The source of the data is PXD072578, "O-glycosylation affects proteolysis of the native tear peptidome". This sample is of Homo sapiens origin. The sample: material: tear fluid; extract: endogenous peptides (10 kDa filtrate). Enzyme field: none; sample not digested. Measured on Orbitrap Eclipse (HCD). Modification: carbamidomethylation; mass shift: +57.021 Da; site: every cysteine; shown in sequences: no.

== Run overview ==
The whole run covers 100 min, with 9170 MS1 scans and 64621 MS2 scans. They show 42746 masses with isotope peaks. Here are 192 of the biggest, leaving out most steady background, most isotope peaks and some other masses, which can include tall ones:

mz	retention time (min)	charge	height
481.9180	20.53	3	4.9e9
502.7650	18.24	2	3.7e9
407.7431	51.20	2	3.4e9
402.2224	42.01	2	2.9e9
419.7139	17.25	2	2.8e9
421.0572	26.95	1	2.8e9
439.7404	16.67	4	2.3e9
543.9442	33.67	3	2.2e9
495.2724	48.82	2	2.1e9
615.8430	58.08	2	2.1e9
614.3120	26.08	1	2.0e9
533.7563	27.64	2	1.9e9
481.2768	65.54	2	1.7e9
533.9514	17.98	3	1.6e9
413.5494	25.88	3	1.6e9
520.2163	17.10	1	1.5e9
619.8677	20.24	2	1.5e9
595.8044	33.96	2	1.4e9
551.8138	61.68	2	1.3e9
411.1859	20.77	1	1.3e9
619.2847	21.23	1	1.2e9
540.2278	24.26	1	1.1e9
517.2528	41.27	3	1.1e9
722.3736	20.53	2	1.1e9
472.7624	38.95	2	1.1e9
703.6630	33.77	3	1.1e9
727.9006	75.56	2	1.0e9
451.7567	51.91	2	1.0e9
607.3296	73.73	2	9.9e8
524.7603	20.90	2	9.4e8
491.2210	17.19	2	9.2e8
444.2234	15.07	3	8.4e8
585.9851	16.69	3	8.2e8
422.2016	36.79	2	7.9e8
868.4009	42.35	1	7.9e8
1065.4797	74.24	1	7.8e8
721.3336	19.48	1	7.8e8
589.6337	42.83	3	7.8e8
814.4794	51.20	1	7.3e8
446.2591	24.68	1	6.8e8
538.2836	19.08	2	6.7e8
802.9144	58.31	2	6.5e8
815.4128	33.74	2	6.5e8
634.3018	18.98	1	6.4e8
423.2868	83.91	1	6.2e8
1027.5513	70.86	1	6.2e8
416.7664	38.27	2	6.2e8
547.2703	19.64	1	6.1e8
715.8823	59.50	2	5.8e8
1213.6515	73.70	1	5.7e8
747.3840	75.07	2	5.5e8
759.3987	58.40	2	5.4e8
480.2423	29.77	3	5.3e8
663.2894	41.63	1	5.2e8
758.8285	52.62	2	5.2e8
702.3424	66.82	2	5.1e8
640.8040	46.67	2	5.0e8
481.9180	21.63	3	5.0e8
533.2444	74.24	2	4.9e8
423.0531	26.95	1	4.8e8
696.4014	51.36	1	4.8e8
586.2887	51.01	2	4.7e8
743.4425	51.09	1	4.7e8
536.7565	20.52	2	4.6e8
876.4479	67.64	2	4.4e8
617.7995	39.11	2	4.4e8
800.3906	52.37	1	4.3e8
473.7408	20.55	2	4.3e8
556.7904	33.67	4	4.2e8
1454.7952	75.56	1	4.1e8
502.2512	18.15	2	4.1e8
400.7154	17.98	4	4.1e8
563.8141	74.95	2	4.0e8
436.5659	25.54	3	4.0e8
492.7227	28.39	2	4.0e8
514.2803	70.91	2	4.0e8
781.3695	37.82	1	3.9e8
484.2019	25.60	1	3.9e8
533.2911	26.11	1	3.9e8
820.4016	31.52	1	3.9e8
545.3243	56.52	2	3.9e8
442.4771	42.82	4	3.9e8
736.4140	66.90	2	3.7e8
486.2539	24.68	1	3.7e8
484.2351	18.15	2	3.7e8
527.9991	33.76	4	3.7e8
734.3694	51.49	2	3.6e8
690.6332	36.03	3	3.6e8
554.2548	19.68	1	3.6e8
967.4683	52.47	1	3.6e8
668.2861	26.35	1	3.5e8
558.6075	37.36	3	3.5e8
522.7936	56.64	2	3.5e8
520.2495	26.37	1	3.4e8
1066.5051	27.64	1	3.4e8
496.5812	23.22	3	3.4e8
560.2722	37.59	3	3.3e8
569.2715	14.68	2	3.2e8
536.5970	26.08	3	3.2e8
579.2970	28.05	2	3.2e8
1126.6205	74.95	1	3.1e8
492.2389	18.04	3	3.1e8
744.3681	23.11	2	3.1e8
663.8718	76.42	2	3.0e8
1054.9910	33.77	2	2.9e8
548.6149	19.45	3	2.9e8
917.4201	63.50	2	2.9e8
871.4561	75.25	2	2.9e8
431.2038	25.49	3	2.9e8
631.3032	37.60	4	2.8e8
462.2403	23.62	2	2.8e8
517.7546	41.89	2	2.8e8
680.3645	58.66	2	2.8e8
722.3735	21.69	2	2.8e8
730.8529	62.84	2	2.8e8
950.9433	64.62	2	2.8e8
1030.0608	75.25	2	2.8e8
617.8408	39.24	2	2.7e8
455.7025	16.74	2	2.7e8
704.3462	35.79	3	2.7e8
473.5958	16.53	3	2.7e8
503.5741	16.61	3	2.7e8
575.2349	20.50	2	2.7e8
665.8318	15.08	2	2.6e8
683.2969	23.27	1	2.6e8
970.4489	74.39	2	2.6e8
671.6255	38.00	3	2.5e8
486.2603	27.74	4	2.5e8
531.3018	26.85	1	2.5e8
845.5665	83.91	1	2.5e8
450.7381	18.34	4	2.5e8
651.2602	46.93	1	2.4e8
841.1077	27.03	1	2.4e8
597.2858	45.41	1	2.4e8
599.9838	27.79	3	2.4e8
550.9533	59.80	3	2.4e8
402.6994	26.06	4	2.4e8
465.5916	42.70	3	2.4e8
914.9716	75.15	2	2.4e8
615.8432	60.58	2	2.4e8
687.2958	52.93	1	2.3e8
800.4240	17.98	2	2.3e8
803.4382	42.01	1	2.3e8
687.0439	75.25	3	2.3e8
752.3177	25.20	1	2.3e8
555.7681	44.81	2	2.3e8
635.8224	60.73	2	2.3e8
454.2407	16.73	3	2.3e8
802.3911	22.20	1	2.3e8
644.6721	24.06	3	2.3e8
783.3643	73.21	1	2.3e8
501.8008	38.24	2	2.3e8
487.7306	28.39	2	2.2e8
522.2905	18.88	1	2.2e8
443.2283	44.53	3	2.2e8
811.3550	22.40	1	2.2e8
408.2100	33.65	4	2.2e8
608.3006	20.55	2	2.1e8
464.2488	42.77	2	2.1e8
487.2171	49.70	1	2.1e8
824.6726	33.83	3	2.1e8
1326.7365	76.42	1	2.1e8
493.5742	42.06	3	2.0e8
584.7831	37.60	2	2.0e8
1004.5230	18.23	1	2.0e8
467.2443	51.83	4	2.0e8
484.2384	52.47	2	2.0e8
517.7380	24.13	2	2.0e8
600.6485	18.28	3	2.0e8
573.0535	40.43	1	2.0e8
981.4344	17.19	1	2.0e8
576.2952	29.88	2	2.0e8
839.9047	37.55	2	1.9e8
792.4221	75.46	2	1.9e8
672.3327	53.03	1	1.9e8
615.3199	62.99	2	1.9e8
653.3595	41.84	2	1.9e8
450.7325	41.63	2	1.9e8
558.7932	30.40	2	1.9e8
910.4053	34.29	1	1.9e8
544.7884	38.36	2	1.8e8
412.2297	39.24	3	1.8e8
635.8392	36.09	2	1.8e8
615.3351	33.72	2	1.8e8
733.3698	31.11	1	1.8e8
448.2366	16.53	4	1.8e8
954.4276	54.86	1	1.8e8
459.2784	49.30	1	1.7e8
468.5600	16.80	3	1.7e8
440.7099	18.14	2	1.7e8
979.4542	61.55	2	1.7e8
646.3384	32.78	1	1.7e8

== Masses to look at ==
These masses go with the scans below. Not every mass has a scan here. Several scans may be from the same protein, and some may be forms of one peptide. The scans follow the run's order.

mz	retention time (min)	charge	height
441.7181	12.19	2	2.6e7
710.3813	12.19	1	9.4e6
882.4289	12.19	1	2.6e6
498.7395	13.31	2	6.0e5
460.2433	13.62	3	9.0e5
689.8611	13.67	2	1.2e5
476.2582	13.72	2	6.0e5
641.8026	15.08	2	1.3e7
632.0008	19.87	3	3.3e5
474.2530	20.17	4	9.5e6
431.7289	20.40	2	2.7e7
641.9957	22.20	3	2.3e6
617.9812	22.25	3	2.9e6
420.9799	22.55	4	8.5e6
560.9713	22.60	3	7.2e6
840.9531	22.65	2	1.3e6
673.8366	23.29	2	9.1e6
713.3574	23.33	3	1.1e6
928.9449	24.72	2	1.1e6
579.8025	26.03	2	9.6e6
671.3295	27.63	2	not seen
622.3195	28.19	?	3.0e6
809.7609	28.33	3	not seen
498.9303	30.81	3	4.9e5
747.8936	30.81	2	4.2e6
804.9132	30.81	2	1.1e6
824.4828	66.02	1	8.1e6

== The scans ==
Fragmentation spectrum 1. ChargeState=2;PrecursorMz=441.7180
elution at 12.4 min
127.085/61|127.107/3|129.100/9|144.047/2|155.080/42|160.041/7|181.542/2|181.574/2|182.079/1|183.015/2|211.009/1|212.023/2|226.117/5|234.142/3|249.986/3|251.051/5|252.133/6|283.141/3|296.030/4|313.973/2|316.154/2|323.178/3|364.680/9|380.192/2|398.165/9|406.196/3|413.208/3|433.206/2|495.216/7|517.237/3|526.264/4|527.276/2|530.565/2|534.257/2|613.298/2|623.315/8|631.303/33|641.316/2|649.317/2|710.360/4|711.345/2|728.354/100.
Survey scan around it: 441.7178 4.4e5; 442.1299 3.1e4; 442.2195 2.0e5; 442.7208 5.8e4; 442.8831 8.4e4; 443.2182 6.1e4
Peptide call: GPPPQGDKS
Probability correct: 99%
From: Basic salivary proline-rich protein 2 (PRB2, P02812) (or a close relative)
Identified fragments: 127.085 [a2] | 155.080 [b2] | 226.117 [PQ internal] | 234.142 [y2] | 252.133 [b3] | 283.141 [PQG internal] | 316.154 [y6^2] | 364.680 [y7^2] | 380.192 [b8-18^2] | 398.165 [PQGD internal] | 406.196 [y4] | 413.208 [y8^2] | 433.206 [precursor-17^2] | 495.216 [PPQGD internal] | 517.237 [b6-17] | 526.264 [PQGDK internal] | 534.257 [b6] | 613.298 [y6-18] | 623.315 [PPQGDK internal] | 631.303 [y6] | 728.354 [y7]

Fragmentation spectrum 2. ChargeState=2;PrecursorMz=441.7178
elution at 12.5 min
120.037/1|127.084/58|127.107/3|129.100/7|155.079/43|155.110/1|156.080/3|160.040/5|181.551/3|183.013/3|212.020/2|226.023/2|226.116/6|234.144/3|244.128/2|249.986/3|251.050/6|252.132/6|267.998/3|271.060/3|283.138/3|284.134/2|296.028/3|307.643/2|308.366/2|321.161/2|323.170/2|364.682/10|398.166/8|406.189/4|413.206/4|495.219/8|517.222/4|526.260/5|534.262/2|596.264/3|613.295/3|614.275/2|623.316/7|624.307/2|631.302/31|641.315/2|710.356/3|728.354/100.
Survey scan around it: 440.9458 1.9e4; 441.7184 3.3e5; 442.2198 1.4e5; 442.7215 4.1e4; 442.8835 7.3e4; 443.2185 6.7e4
Same precursor as scan 1 and at about the same time. The peaks in common include scan 1's b3, b6, y2, y4, y6, y7, y7^2 and y8^2.
Peptide call: GPPPQGDKS
Probability correct: 99%
From: Basic salivary proline-rich protein 2 (PRB2, P02812) (or a close relative)
Identified fragments: 127.084 [a2] | 155.079 [b2] | 226.116 [PQ internal] | 234.144 [y2] | 244.128 [DK internal] | 252.132 [b3] | 283.138 [PQG internal] | 307.643 [y6-17^2] | 323.170 [PPQ internal] | 364.682 [y7^2] | 398.166 [PQGD internal] | 406.189 [y4] | 413.206 [y8^2] | 495.219 [PPQGD internal] | 517.222 [y5-17] | 526.260 [PQGDK internal] | 534.262 [b6] | 613.295 [y6-18] | 614.275 [y6-17] | 631.302 [y6] | 710.356 [y7-18] | 728.354 [y7]

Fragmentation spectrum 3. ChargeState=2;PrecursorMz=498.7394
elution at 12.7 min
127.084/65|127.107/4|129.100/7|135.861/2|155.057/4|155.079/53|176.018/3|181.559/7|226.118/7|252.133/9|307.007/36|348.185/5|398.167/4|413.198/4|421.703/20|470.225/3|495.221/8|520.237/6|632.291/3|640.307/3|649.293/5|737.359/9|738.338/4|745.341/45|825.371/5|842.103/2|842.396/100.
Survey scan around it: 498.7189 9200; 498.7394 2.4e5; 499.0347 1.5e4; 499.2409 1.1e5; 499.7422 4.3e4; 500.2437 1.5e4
Peptide call: GPPPQGDNKS
Probability correct: 99%
From: Basic salivary proline-rich protein 2 (PRB2, P02812)
Identified fragments: 127.084 [a2] | 155.079 [b2] | 226.118 [PQ internal] | 252.133 [b3] | 348.185 [y3] | 398.167 [PQGD internal] | 421.703 [y8^2] | 470.225 [y9^2] | 520.237 [y5] | 649.293 [b7] | 745.341 [y7] | 825.371 [y8-17] | 842.396 [y8]

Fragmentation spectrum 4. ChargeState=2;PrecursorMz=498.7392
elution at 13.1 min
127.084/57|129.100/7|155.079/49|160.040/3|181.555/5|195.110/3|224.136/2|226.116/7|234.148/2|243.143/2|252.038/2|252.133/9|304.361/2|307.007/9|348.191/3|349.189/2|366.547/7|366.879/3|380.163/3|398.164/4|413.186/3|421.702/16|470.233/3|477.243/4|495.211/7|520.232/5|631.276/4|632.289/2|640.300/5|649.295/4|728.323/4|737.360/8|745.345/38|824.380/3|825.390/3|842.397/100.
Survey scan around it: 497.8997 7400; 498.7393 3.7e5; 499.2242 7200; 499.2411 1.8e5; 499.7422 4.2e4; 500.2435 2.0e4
The same precursor as scan 3 and at about the same time. Recurring here: scan 3's b3, b7, y3, y5, y7, y8, y8^2 and y9^2.
Peptide call: GPPPQGDNKS
Probability correct: 99%
From: Basic salivary proline-rich protein 2 (PRB2, P02812)
Identified fragments: 127.084 [a2] | 155.079 [b2] | 195.110 [PP internal] | 224.136 [a3] | 226.116 [PQ internal] | 234.148 [y2] | 243.143 [NK internal] | 252.133 [b3] | 348.191 [y3] | 349.189 [b4] | 398.164 [PQGD internal] | 413.186 [y8-17^2] | 421.702 [y8^2] | 470.233 [y9^2] | 477.243 [b5] | 520.232 [y5] | 631.276 [b7-18] | 640.300 [PQGDNK internal] | 649.295 [b7] | 728.323 [y7-17] | 745.345 [y7] | 824.380 [y8-18] | 842.397 [y8]

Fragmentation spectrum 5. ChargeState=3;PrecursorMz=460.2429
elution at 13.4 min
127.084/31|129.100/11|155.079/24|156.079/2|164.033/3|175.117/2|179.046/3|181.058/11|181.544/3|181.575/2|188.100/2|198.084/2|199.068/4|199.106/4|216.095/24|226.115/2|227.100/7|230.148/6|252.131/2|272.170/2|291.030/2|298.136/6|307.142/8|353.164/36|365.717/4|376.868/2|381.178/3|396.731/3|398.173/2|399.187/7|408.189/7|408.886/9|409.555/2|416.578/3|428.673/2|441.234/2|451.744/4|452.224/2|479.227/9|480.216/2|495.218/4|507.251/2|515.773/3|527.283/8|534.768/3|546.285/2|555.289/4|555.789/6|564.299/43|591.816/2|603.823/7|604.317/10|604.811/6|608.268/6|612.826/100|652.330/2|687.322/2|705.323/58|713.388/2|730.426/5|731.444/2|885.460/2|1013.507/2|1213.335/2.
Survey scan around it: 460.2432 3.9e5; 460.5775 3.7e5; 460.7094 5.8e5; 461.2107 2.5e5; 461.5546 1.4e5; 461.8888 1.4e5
Against scan 1, this peptide measures about 496.29 Da heavier. Recurring here: scan 1's b2 and b3. Moved by the same mass, divided by the ion's charge: that scan's y2 to 730.426 (y6 here), y6^2 to 564.299 (y10^2 here), y7^2 to 612.826 (y11^2 here).
Peptide call: GPPPQGDKSRSPR
Probability correct: 99%
From: Basic salivary proline-rich protein 2 (PRB2, P02812) (or a close relative)
Identified fragments: 127.084 [a2] | 155.079 [b2] | 175.117 [y1] | 226.115 [PQ internal] | 252.131 [b3] | 272.170 [y2] | 365.717 [y6^2] | 408.886 [y11^3] | 441.234 [y12^3] | 451.744 [y8^2] | 495.218 [PPQGD internal] | 507.251 [y9-17^2] | 515.773 [y9^2] | 555.289 [y10-18^2] | 555.789 [y10-17^2] | 564.299 [y10^2] | 603.823 [y11-18^2] | 604.317 [y11-17^2] | 612.826 [y11^2] | 652.330 [y12-18^2] | 713.388 [y6-17] | 730.426 [y6] | 885.460 [y8-17] | 1013.507 [y9-17]

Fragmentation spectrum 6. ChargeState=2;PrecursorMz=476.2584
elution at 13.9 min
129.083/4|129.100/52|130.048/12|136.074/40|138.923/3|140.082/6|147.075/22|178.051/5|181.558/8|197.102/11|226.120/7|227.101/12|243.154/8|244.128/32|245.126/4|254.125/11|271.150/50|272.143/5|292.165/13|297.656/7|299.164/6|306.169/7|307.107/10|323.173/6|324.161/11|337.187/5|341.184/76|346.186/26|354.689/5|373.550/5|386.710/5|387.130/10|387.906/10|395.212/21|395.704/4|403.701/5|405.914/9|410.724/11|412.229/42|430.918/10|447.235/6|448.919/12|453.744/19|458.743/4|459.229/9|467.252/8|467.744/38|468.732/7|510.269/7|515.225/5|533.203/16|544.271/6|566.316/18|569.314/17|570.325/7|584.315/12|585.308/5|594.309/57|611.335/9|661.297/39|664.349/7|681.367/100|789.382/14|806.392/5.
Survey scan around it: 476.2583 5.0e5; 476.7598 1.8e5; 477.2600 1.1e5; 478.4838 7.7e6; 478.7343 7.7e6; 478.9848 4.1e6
Peptide call: GGRPSRPPQ
Probability correct: 90%
From: Basic salivary proline-rich protein 2 (PRB2, P02812) (or a close relative)
Identified fragments: 130.048 [y1-17] | 147.075 [y1] | 227.101 [y2-17] | 243.154 [a3] | 244.128 [y2] | 254.125 [b3-17] | 271.150 [b3] | 297.656 [b6-17^2] | 306.169 [b6^2] | 324.161 [y3-17] | 341.184 [y3] | 346.186 [b7-17^2] | 410.724 [y7-17^2] | 467.252 [precursor-18^2] | 467.744 [precursor-17^2] | 584.315 [y5] | 594.309 [b6-17] | 611.335 [b6] | 664.349 [y6-17] | 681.367 [y6]

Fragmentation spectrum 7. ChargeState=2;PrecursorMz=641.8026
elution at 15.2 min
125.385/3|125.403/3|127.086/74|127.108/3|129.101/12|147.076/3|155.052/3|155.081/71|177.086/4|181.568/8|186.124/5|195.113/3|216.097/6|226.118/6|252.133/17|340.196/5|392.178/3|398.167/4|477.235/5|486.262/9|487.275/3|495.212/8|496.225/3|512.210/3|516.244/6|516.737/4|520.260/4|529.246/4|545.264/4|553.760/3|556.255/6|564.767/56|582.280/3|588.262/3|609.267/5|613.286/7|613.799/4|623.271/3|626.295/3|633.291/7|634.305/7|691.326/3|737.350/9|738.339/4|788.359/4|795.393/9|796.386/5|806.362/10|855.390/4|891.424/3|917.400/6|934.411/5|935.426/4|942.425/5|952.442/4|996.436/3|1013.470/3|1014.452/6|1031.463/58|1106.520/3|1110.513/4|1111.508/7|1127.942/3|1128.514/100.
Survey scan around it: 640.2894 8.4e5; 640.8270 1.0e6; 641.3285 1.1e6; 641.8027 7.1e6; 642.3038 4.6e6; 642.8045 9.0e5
Against scan 3, the neutral mass is about 286.13 Da heavier. The peaks in common include scan 3's b2 and b3. Shifted by that mass, divided by the ion's charge: scan 3's y3 to 634.305 (y6 here), y5 to 806.362 (y8 here), y7 to 1031.463 (y10 here), y8 to 1128.514 (y11 here), y8^2 to 564.767 (y11^2 here).
Peptide call: GPPPQGDNKSQSA
Probability correct: 99%
From: Basic salivary proline-rich protein 2 (PRB2, P02812)
Identified fragments: 127.086 [a2] | 155.081 [b2] | 177.086 [y2] | 195.113 [PP internal] | 216.097 [SQ internal] | 226.118 [PQ internal] | 252.133 [b3] | 392.178 [y4] | 398.167 [PQGD internal] | 477.235 [b5] | 512.210 [PQGDN internal] | 516.244 [y10^2] | 520.260 [y5] | 553.760 [b11^2] | 556.255 [y11-17^2] | 564.767 [y11^2] | 588.262 [b12-18^2] | 613.286 [y12^2] | 633.291 [precursor-17^2] | 634.305 [y6] | 788.359 [y8-18] | 806.362 [y8] | 891.424 [b9] | 917.400 [y9-17] | 934.411 [y9] | 1013.470 [y10-18] | 1014.452 [y10-17] | 1031.463 [y10] | 1106.520 [b11] | 1110.513 [y11-18] | 1111.508 [y11-17] | 1128.514 [y11]

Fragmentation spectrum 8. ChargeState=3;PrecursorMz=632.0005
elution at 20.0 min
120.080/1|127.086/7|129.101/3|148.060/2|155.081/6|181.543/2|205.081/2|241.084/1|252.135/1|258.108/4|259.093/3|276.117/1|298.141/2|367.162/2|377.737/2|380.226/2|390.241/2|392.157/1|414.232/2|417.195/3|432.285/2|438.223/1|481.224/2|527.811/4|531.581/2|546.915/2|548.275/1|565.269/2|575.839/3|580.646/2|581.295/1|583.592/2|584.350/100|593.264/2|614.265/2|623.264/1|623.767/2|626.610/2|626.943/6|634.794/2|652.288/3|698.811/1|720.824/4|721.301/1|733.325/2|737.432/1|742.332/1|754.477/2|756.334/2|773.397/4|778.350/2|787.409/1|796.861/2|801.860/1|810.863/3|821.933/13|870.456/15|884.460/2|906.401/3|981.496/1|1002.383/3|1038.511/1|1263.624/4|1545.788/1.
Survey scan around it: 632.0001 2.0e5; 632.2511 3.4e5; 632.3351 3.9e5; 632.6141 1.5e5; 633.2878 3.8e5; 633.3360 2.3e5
Against scan 1, the neutral mass is about 1011.56 Da heavier. Recurring here: that scan's b2 and b3. Moved by the same mass, divided by the ion's charge: scan 1's y6^2 to 821.933 (y16^2 here), y7^2 to 870.456 (y17^2 here).
Peptide call: GPPPPGKPQGPPPQGDKSR
Probability correct: 90%
From: Basic salivary proline-rich protein 2 (PRB2, P02812) (or a close relative)
Identified fragments: 127.086 [a2] | 155.081 [b2] | 252.135 [b3] | 380.226 [PPGK internal] | 390.241 [y3] | 773.397 [y15^2] | 787.409 [y7] | 821.933 [y16^2] | 870.456 [y17^2] | 884.460 [y8] | 981.496 [y9] | 1038.511 [y10] | 1263.624 [y12] | 1545.788 [y15]

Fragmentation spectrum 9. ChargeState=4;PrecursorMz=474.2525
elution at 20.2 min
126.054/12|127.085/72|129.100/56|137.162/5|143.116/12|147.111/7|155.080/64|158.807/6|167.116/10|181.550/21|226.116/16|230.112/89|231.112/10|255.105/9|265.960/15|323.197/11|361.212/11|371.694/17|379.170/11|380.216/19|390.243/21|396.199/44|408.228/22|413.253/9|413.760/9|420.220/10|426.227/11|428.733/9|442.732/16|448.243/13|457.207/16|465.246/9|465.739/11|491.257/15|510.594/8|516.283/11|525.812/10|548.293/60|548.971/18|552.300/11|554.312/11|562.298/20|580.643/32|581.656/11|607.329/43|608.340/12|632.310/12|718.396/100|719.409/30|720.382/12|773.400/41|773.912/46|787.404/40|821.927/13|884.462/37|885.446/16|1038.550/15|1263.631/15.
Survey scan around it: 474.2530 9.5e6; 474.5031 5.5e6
Same neutral mass as scan 8, at another charge and at about the same time. Shared peaks include scan 8's b2, y3, y7, y8, y12, y15^2 and y16^2.
Peptide call: GPPPPGKPQGPPPQGDKSR
Probability correct: 99%
From: Basic salivary proline-rich protein 2 (PRB2, P02812) (or a close relative)
Identified fragments: 127.085 [a2] | 155.080 [b2] | 390.243 [y3] | 420.220 [b9-17^2] | 428.733 [b9^2] | 442.732 [y8^2] | 448.243 [b10-18^2] | 491.257 [y9^2] | 548.293 [y16^3] | 554.312 [b12^2] | 562.298 [y5] | 580.643 [y17^3] | 773.400 [y15^2] | 787.404 [y7] | 821.927 [y16^2] | 884.462 [y8] | 1038.550 [y10] | 1263.631 [y12]

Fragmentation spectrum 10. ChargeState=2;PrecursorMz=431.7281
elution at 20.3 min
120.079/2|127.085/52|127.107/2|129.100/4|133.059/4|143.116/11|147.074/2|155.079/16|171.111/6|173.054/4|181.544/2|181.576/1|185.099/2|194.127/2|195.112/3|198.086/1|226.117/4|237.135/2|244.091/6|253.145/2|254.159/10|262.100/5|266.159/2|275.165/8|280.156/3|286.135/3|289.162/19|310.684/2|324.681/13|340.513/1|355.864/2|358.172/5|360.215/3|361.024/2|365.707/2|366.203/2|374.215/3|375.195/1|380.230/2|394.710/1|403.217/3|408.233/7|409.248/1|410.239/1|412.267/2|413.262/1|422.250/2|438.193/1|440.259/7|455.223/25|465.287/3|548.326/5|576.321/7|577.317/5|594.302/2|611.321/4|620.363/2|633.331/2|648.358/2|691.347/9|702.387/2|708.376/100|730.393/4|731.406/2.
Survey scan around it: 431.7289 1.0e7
Peptide call: GPPRPPQGG
Probability correct: 95%
From: Basic salivary proline-rich protein 2 (PRB2, P02812) (or a close relative)
Identified fragments: 127.085 [a2] | 133.059 [y2] | 155.079 [b2] | 195.112 [PP internal] | 226.117 [PQ internal] | 244.091 [y3-17] | 253.145 [b5^2] | 254.159 [PR internal] | 358.172 [y4] | 365.707 [b7^2] | 394.710 [y8-17^2] | 403.217 [y8^2] | 408.233 [b4] | 438.193 [y5-17] | 455.223 [y5] | 576.321 [PRPPQ internal] | 594.302 [y6-17] | 611.321 [y6] | 691.347 [y7-17] | 708.376 [y7] | 730.393 [b7]

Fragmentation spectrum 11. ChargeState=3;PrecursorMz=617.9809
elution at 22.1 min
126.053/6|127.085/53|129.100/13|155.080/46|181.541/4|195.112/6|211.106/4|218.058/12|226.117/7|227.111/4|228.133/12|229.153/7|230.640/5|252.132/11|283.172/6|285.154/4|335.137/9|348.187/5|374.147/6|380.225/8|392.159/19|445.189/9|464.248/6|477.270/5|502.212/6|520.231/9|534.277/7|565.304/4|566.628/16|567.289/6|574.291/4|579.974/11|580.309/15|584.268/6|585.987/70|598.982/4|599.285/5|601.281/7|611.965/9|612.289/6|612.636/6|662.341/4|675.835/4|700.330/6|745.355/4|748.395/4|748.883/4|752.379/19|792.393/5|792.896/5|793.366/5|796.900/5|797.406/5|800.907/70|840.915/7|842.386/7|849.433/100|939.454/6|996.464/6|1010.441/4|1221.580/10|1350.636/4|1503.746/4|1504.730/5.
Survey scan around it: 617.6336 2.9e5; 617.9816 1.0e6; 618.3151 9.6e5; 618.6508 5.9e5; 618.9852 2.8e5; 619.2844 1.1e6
Compared with scan 3, the neutral mass is about 855.46 Da heavier. Shared peaks include scan 3's b2, b3, y3, y5, y7 and y8. Shifted by that mass, divided by the ion's charge: that scan's b7 to 1504.730 (b16 here), y8^2 to 849.433 (y17^2 here).
Peptide call: GPPPPGKPQGPPPQGDNKS
Probability correct: 99%
From: Basic salivary proline-rich protein 2 (PRB2, P02812)
Identified fragments: 127.085 [a2] | 155.080 [b2] | 195.112 [PP internal] | 226.117 [PQ internal] | 252.132 [b3] | 283.172 [PGK internal] | 348.187 [y3] | 380.225 [PPGK internal] | 520.231 [y5] | 565.304 [PGKPQG internal] | 574.291 [PQGPPP internal] | 611.965 [precursor-18^3] | 745.355 [y7] | 752.379 [y15^2] | 792.393 [y16-17^2] | 792.896 [y16-17^2 isotope] | 800.907 [y16^2] | 840.915 [y17-17^2] | 842.386 [y8] | 849.433 [y17^2] | 939.454 [y9] | 996.464 [y10] | 1221.580 [y12] | 1503.746 [y15] | 1504.730 [b16]

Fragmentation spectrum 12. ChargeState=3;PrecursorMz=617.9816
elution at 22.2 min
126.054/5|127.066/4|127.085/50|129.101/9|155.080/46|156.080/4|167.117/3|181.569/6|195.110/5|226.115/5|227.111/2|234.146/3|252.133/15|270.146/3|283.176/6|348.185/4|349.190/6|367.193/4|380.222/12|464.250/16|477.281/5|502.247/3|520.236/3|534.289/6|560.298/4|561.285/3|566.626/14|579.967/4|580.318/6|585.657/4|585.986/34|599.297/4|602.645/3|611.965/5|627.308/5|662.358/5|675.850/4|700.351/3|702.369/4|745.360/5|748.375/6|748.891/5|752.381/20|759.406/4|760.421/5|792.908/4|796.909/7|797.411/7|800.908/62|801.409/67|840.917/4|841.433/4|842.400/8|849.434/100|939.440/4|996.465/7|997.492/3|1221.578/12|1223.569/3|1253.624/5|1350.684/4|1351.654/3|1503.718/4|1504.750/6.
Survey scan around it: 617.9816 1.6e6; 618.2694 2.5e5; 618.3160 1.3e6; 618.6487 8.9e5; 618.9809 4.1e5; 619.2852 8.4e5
The same precursor as scan 11 and at about the same time. Shared peaks include scan 11's y7, y8, y9, y10, y12, y15^2, y16^2 and y17^2.
Peptide call: GPPPPGKPQGPPPQGDNKS
Probability correct: 99%
From: Basic salivary proline-rich protein 2 (PRB2, P02812)
Identified fragments: 127.085 [a2] | 155.080 [b2] | 234.146 [y2] | 252.133 [b3] | 283.176 [PGK internal] | 348.185 [y3] | 349.190 [b4] | 477.281 [PPPGK internal] | 520.236 [y5] | 566.626 [y17^3] | 745.360 [y7] | 752.381 [y15^2] | 800.908 [y16^2] | 801.409 [y16^2 isotope] | 840.917 [y17-17^2] | 842.400 [y8] | 849.434 [y17^2] | 939.440 [y9] | 996.465 [y10] | 1221.578 [y12] | 1504.750 [b16]

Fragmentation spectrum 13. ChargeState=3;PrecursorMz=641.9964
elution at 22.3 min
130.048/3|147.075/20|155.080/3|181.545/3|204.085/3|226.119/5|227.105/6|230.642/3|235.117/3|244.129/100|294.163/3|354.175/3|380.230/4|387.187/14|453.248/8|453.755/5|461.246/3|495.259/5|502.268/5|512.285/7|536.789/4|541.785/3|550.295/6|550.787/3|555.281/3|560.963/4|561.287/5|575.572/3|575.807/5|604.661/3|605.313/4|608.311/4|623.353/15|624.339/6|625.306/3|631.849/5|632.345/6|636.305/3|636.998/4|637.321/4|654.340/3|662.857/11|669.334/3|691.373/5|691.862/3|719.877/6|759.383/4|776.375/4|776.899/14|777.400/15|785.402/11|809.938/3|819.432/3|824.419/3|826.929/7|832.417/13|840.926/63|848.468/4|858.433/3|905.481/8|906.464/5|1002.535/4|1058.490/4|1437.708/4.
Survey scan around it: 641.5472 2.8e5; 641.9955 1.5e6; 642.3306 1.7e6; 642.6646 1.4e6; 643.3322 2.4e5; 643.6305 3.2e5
Peptide call: RSPPGKPQGPPPQGGNQPQ
Probability correct: 98%
From: Basic salivary proline-rich protein 2 (PRB2, P02812) (or a close relative)
Identified fragments: 130.048 [y1-17] | 147.075 [y1] | 155.080 [PG internal] | 226.119 [y2-18] | 227.105 [y2-17] | 244.129 [y2] | 354.175 [y3-18] | 380.230 [PPGK internal] | 453.248 [b9^2] | 495.259 [b5] | 541.785 [b11-17^2] | 550.295 [b11^2] | 623.353 [b6] | 636.305 [precursor-17^3] | 654.340 [b13-17^2] | 662.857 [b13^2] | 691.373 [b14^2] | 719.877 [b15^2] | 776.899 [b16^2] | 777.400 [b16^2 isotope] | 832.417 [b17-17^2] | 840.926 [b17^2] | 848.468 [b8] | 905.481 [b9] | 1002.535 [b10]

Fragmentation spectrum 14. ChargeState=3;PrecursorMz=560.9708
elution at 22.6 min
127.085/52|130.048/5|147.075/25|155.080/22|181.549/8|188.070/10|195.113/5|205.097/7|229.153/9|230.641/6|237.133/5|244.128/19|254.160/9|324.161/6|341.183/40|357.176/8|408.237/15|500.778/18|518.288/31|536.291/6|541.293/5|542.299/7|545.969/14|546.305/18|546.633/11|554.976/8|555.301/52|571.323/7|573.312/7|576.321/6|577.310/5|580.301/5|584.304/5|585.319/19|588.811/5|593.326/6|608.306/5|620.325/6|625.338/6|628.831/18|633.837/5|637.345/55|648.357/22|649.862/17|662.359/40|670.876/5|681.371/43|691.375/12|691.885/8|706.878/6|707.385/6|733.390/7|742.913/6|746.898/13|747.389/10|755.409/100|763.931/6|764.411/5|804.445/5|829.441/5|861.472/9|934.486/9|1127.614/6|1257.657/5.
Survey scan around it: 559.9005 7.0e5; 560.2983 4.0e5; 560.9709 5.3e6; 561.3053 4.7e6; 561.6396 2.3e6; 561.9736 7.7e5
Relative to scan 6, this peptide measures about 729.39 Da heavier. Shared peaks include scan 6's y1, y2, y3, y5 and y6. Moved by the same mass, divided by the ion's charge: that scan's b6^2 to 670.876 (b13^2 here).
Peptide call: GPPRPPQGGRPSRPPQ
Probability correct: 99%
From: Basic salivary proline-rich protein 2 (PRB2, P02812) (or a close relative)
Identified fragments: 127.085 [a2] | 130.048 [y1-17] | 147.075 [y1] | 155.080 [b2] | 195.113 [PP internal] | 244.128 [y2] | 254.160 [PR internal] | 324.161 [y3-17] | 341.183 [y3] | 408.237 [b4] | 500.778 [b10^2] | 554.976 [precursor-18^3] | 555.301 [precursor-17^3] | 580.301 [y11-17^2] | 584.304 [y5] | 585.319 [b6-17] | 588.811 [y11^2] | 628.831 [y12-17^2] | 637.345 [y12^2] | 662.359 [b13-17^2] | 670.876 [b13^2] | 681.371 [y6] | 706.878 [y13-17^2] | 707.385 [y13-17^2 isotope] | 755.409 [y14-17^2] | 763.931 [y14^2] | 934.486 [y9-17]

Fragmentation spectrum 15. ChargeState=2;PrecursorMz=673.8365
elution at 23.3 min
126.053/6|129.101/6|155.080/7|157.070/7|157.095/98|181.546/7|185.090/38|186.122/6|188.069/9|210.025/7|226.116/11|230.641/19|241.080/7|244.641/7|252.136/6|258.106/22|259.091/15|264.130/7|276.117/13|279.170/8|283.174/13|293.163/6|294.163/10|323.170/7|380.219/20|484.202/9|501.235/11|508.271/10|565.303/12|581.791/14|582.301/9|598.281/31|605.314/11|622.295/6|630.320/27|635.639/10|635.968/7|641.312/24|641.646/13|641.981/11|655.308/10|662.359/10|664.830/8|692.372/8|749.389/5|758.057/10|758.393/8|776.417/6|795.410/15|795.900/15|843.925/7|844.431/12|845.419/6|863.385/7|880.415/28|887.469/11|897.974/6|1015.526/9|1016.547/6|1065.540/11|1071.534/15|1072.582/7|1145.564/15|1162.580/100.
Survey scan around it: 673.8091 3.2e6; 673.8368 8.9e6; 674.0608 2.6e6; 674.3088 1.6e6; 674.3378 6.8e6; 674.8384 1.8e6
Peptide call: SPPGKPQGPPQQE
Probability correct: 99%
From: Basic salivary proline-rich protein 2 (PRB2, P02812) (or a close relative)
Identified fragments: 155.080 [PG internal] | 157.095 [a2] | 185.090 [b2] | 186.122 [GK internal] | 226.116 [PQ internal] | 252.136 [PPG internal] | 258.106 [y2-18] | 259.091 [y2-17] | 264.130 [b3-18] | 276.117 [y2] | 283.174 [PGK internal] | 323.170 [PPQ internal] | 484.202 [y4-17] | 501.235 [y4] | 565.303 [PGKPQG internal] | 581.791 [y11^2] | 598.281 [y5] | 630.320 [y12^2] | 655.308 [y6] | 664.830 [precursor-18^2] | 692.372 [b7] | 749.389 [b8] | 863.385 [y8-17] | 880.415 [y8] | 1065.540 [y10] | 1145.564 [y11-17] | 1162.580 [y11]

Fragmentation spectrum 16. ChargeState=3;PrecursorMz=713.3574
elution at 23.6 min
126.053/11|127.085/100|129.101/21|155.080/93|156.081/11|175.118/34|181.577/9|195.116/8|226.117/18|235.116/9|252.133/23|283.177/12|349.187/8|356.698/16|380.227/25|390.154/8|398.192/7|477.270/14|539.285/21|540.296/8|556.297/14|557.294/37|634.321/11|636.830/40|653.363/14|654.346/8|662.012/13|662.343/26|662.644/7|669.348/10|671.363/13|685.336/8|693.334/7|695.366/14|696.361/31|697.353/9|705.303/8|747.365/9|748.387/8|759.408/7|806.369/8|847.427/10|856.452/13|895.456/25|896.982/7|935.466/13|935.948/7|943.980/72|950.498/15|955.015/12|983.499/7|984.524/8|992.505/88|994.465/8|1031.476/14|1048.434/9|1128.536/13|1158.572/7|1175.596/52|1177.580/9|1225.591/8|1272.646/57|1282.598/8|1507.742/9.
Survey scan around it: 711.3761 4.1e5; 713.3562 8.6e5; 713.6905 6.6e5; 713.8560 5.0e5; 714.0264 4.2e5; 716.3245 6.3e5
Compared with scan 12, the neutral mass is about 286.13 Da heavier. Shared peaks include scan 12's b2, b3 and b4. Shifted by that mass: that scan's y3 to 634.321 (y6 here), y5 to 806.369 (y8 here), y7 to 1031.476 (y10 here), y8 to 1128.536 (y11 here), y9 to 1225.591 (y12 here).
Peptide call: GPPPPGKPQGPPPQGDNKSQSA
Probability correct: 99%
From: Basic salivary proline-rich protein 2 (PRB2, P02812)
Identified fragments: 127.085 [a2] | 155.080 [b2] | 156.081 [b2 isotope] | 195.116 [PP internal] | 252.133 [b3] | 283.177 [PGK internal] | 349.187 [b4] | 634.321 [y6] | 695.366 [b15^2] | 806.369 [y8] | 856.452 [b9] | 895.456 [y18^2] | 935.466 [y19-17^2] | 943.980 [y19^2] | 983.499 [y20-18^2] | 992.505 [y20^2] | 1031.476 [y10] | 1128.536 [y11] | 1225.591 [y12] | 1282.598 [y13] | 1507.742 [y15]

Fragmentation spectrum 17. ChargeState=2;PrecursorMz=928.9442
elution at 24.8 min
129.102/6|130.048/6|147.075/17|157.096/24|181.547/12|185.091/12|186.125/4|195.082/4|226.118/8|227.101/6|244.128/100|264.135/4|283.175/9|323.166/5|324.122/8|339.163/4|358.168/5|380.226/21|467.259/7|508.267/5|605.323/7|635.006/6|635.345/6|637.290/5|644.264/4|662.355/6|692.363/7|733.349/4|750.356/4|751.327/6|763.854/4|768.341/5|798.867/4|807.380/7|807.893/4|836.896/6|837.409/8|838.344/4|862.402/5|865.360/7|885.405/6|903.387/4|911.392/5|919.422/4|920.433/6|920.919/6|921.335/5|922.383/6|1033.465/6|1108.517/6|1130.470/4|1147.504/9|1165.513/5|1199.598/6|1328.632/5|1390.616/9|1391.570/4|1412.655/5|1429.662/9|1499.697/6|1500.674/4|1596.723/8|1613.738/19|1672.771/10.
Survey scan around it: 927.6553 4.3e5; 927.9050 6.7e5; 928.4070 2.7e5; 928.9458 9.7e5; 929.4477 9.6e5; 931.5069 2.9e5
Relative to scan 15, the neutral mass is about 510.22 Da heavier. The peaks in common include scan 15's b2 and b7. Shifted by that mass, divided by the ion's charge: that scan's y6 to 1165.513 (y11 here), y8 to 1390.616 (y13 here), y11 to 1672.771 (y16 here), y11^2 to 836.896 (y16^2 here).
Peptide call: SPPGKPQGPPQQEGNNPQ
Probability correct: 99%
From: Basic salivary proline-rich protein 2 (PRB2, P02812) (or a close relative)
Identified fragments: 130.048 [y1-17] | 147.075 [y1] | 157.096 [a2] | 185.091 [b2] | 226.118 [y2-18] | 227.101 [y2-17] | 244.128 [y2] | 264.135 [b3-18] | 283.175 [PGK internal] | 323.166 [PPQ internal] | 339.163 [b4] | 358.168 [y3] | 380.226 [PPGK internal] | 467.259 [b5] | 637.290 [PPQQEG internal] | 692.363 [b7] | 750.356 [b15^2] | 798.867 [b16-17^2] | 807.380 [b16^2] | 836.896 [y16^2] | 920.433 [precursor-17^2] | 1147.504 [y11-18] | 1165.513 [y11] | 1199.598 [b12] | 1328.632 [b13] | 1390.616 [y13] | 1499.697 [b15] | 1500.674 [y14-18] | 1596.723 [b16-17] | 1613.738 [b16] | 1672.771 [y16]

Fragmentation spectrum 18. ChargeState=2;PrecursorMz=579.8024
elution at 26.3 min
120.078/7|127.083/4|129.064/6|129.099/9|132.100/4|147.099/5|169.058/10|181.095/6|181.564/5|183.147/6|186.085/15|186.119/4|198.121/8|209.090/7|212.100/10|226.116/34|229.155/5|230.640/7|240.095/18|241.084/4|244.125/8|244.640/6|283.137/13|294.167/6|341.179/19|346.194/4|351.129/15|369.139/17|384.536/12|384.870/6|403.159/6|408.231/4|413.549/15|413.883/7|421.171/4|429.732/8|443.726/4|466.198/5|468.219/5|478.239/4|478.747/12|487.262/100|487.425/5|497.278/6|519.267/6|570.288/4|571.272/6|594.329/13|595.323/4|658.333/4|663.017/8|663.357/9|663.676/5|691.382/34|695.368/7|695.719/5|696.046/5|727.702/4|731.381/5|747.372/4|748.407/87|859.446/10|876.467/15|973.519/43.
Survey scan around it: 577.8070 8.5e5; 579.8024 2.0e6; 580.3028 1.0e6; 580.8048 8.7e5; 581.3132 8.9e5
Peptide call: GQPQGPPRPPQ
Probability correct: 99%
From: Basic salivary proline-rich protein 2 (PRB2, P02812) (or a close relative)
Identified fragments: 129.064 [y1-18] | 169.058 [b2-17] | 186.085 [b2] | 226.116 [y2-18] | 244.125 [y2] | 283.137 [b3] | 341.179 [y3] | 346.194 [y6^2] | 408.231 [GPPR internal] | 468.219 [b5] | 478.747 [y9-17^2] | 487.262 [y9^2] | 497.278 [y4] | 594.329 [y5] | 691.382 [y6] | 731.381 [y7-17] | 748.407 [y7] | 859.446 [y8-17] | 876.467 [y8] | 973.519 [y9]

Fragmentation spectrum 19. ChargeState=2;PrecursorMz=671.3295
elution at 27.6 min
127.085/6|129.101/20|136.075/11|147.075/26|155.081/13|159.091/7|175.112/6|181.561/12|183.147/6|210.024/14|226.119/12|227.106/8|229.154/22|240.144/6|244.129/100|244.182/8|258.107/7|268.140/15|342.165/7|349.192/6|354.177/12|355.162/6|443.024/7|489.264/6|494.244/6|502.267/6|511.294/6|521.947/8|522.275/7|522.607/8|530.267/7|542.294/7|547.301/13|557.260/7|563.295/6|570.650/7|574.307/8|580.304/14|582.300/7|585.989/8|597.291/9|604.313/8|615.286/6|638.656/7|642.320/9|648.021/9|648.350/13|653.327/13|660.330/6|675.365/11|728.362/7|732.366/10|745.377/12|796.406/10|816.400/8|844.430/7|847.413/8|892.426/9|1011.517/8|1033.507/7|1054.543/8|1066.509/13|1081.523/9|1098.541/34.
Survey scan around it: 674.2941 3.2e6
Peptide call: GPPPPAGGNPQQPQ
Probability correct: 90%
From: Basic salivary proline-rich protein 2 (PRB2, P02812) (or a close relative)
Identified fragments: 127.085 [a2] | 147.075 [y1] | 155.081 [b2] | 226.119 [y2-18] | 227.106 [y2-17] | 244.129 [y2] | 349.192 [b4] | 354.177 [y3-18] | 355.162 [y3-17] | 574.307 [b7] | 597.291 [y5] | 745.377 [b9] | 1081.523 [b12-17] | 1098.541 [b12]

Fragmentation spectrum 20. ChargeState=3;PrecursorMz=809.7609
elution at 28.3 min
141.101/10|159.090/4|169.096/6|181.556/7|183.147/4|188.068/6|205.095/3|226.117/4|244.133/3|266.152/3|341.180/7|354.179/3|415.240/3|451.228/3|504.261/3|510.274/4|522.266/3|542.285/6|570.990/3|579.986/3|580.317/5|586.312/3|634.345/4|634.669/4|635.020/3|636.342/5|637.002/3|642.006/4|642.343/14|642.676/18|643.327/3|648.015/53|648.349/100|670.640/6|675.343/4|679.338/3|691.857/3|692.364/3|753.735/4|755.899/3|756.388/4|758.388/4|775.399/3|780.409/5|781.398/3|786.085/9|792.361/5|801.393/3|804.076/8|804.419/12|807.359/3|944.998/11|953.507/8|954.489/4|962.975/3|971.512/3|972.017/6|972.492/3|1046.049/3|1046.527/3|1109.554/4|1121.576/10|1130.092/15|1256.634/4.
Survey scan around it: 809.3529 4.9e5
Peptide call: APPAGQPQGPPRPPQGGRPSRPPQ
Probability correct: 90%
From: Basic salivary proline-rich protein 2 (PRB2, P02812) (or a close relative)
Identified fragments: 141.101 [a2] | 169.096 [b2] | 226.117 [y2-18] | 244.133 [y2] | 266.152 [b3] | 341.180 [y3] | 451.228 [PPAGQ internal] | 504.261 [b6-18] | 522.266 [b6] | 753.735 [y22^3] | 758.388 [b16-18^2] | 786.085 [y23^3] | 804.076 [precursor-17^3] | 944.998 [y18-17^2] | 953.507 [y18^2] | 1046.049 [y20^2] | 1121.576 [y22-17^2] | 1130.092 [y22^2] | 1256.634 [y12-17]

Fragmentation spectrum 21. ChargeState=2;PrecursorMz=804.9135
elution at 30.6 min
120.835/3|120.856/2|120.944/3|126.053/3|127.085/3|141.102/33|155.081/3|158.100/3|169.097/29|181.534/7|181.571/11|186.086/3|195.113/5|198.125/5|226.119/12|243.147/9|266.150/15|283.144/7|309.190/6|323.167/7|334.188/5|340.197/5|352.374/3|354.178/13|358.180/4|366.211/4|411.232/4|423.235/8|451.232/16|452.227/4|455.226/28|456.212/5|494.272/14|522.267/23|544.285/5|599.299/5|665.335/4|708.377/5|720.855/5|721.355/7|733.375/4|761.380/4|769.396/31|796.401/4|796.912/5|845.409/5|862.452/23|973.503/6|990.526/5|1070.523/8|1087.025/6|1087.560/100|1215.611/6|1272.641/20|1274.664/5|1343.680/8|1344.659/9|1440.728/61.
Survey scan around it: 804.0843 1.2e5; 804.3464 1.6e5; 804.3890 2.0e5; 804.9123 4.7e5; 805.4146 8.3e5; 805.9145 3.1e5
Against scan 20, this peptide measures about 818.45 Da lighter. Recurring here: scan 20's b2, b3 and b6. Moved by the same mass, divided by the ion's charge: that scan's y18^2 to 544.285 (y11^2 here).
Peptide call: APPAGQPQGPPRPPQGG
Probability correct: 99%
From: Basic salivary proline-rich protein 2 (PRB2, P02812) (or a close relative)
Identified fragments: 127.085 [GP-28 internal] | 141.102 [a2] | 155.081 [GP internal] | 169.097 [b2] | 186.086 [GQ internal] | 195.113 [PP internal] | 198.125 [QP-28 internal] | 226.119 [QP internal] | 266.150 [b3] | 354.178 [QPQ internal] | 451.232 [PPAGQ internal] | 455.226 [y5] | 494.272 [a6] | 522.267 [b6] | 544.285 [y11^2] | 708.377 [y7] | 769.396 [y16^2] | 796.401 [precursor-17^2] | 862.452 [y9] | 1087.560 [y11] | 1215.611 [y12] | 1272.641 [y13] | 1343.680 [y14] | 1440.728 [y15]

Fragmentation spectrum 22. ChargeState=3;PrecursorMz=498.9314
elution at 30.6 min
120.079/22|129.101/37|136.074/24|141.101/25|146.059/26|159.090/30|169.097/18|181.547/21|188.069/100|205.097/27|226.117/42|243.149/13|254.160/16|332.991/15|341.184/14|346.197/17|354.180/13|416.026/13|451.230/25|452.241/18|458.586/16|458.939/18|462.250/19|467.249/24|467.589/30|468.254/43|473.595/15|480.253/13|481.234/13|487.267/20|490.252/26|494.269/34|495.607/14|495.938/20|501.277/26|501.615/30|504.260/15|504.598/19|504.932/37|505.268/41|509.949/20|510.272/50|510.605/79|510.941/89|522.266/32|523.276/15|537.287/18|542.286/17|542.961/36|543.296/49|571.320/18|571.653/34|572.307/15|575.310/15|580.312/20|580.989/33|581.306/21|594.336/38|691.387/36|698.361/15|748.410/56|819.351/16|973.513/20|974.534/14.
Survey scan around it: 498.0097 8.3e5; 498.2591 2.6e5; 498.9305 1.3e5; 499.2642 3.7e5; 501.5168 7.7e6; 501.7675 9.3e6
Compared with scan 21, the neutral mass is about 114.04 Da lighter. The peaks in common include scan 21's b2 and b6. Shifted by that mass, divided by the ion's charge: scan 21's y5 to 341.184 (y3 here), y7 to 594.336 (y5 here), y9 to 748.410 (y7 here), y11 to 973.513 (y9 here), y11^2 to 487.267 (y9^2 here).
Peptide call: APPAGQPQGPPRPPQ
Probability correct: 90%
From: Basic salivary proline-rich protein 2 (PRB2, P02812) (or a close relative)
Identified fragments: 141.101 [a2] | 169.097 [b2] | 226.117 [y2-18] | 341.184 [y3] | 346.197 [y6^2] | 480.253 [y4-17] | 487.267 [y9^2] | 494.269 [a6] | 504.260 [b6-18] | 522.266 [b6] | 594.336 [y5] | 691.387 [y6] | 748.410 [y7] | 973.513 [y9]

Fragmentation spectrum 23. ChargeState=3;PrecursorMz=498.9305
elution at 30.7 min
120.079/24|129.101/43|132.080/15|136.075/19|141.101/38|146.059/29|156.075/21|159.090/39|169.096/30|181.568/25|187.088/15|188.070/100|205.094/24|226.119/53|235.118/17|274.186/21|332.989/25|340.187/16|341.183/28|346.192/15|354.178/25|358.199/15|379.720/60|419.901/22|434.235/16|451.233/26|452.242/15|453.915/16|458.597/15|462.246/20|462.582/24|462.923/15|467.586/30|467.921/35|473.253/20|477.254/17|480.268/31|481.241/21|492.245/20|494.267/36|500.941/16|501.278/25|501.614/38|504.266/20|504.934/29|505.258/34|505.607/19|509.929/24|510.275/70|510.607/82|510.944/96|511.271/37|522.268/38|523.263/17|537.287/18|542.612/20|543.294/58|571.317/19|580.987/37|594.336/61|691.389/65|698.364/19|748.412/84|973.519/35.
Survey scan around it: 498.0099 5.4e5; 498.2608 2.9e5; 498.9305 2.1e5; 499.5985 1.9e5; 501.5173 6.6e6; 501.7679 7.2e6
The same precursor as scan 22 and at about the same time. The peaks in common include that scan's b2, b6, y3, y5, y6, y6^2, y7 and y9.
Peptide call: APPAGQPQGPPRPPQ
Probability correct: 90%
From: Basic salivary proline-rich protein 2 (PRB2, P02812) (or a close relative)
Identified fragments: 141.101 [a2] | 169.096 [b2] | 226.119 [y2-18] | 341.183 [y3] | 346.192 [y6^2] | 354.178 [QPQ internal] | 451.233 [PPAGQ internal] | 504.266 [b6-18] | 522.268 [b6] | 594.336 [y5] | 691.389 [y6] | 748.412 [y7] | 973.519 [y9]

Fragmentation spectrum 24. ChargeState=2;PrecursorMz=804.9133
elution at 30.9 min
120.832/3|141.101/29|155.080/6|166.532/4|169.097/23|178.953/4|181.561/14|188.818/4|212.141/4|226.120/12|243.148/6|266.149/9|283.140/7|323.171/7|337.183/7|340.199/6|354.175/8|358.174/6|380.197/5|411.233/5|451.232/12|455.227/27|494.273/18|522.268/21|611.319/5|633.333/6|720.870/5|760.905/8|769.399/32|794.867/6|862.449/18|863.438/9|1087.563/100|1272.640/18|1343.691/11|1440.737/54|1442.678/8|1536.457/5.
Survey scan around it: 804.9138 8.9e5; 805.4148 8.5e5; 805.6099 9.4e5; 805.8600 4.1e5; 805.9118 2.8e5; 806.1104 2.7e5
Same precursor as scan 21 and at about the same time. The peaks in common include scan 21's b6, y5, y9, y11, y13, y14, y15 and y16^2.
Peptide call: APPAGQPQGPPRPPQGG
Probability correct: 99%
From: Basic salivary proline-rich protein 2 (PRB2, P02812) (or a close relative)
Identified fragments: 141.101 [a2] | 155.080 [GP internal] | 169.097 [b2] | 226.120 [QP internal] | 266.149 [b3] | 283.140 [GQP internal] | 323.171 [PPQ internal] | 337.183 [b4] | 354.175 [QPQ internal] | 358.174 [y4] | 451.232 [PPAGQ internal] | 455.227 [y5] | 494.273 [a6] | 522.268 [b6] | 611.319 [y6] | 720.870 [y15^2] | 769.399 [y16^2] | 862.449 [y9] | 1087.563 [y11] | 1272.640 [y13] | 1343.691 [y14] | 1440.737 [y15]

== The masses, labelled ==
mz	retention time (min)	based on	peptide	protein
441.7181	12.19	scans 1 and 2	GPPPQGDKS	PRB2 (or a close relative)
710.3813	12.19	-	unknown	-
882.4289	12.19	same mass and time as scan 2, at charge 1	GPPPQGDKS	PRB2 (or a close relative)
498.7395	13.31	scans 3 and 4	GPPPQGDNKS	PRB2
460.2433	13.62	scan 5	GPPPQGDKSRSPR	PRB2 (or a close relative)
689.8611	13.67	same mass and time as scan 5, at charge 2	GPPPQGDKSRSPR	PRB2 (or a close relative)
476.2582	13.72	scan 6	GGRPSRPPQ	PRB2 (or a close relative)
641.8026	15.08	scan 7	GPPPQGDNKSQSA	PRB2
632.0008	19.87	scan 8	GPPPPGKPQGPPPQGDKSR	PRB2 (or a close relative)
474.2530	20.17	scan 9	GPPPPGKPQGPPPQGDKSR	PRB2 (or a close relative)
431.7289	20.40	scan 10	GPPRPPQGG	PRB2 (or a close relative)
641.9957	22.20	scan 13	RSPPGKPQGPPPQGGNQPQ	PRB2 (or a close relative)
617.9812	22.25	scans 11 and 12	GPPPPGKPQGPPPQGDNKS	PRB2
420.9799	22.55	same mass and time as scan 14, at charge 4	GPPRPPQGGRPSRPPQ	PRB2 (or a close relative)
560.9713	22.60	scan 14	GPPRPPQGGRPSRPPQ	PRB2 (or a close relative)
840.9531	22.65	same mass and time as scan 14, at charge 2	GPPRPPQGGRPSRPPQ	PRB2 (or a close relative)
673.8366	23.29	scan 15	SPPGKPQGPPQQE	PRB2 (or a close relative)
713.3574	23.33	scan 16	GPPPPGKPQGPPPQGDNKSQSA	PRB2
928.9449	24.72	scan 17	SPPGKPQGPPQQEGNNPQ	PRB2 (or a close relative)
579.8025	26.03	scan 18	GQPQGPPRPPQ	PRB2 (or a close relative)
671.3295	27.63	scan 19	GPPPPAGGNPQQPQ	PRB2 (or a close relative)
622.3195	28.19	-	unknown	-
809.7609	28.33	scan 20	APPAGQPQGPPRPPQGGRPSRPPQ	PRB2 (or a close relative)
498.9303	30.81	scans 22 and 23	APPAGQPQGPPRPPQ	PRB2 (or a close relative)
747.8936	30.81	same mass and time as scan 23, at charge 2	APPAGQPQGPPRPPQ	PRB2 (or a close relative)
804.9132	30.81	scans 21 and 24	APPAGQPQGPPRPPQGG	PRB2 (or a close relative)
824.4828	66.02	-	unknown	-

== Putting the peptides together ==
- Scans 1, 2, 3, 4, 5, 6, 7, 8, 9, 10, 11, 12, 13, 14, 15, 16, 17, 18, 19, 20, 21, 22, 23 and 24: 18 peptides of Basic salivary proline-rich protein 2 (PRB2, P02812). These scans cover residues 91-130, 152-170, 214-235 and 361-416 of its 416 residues. 14 of the peptides could also come from a close relative.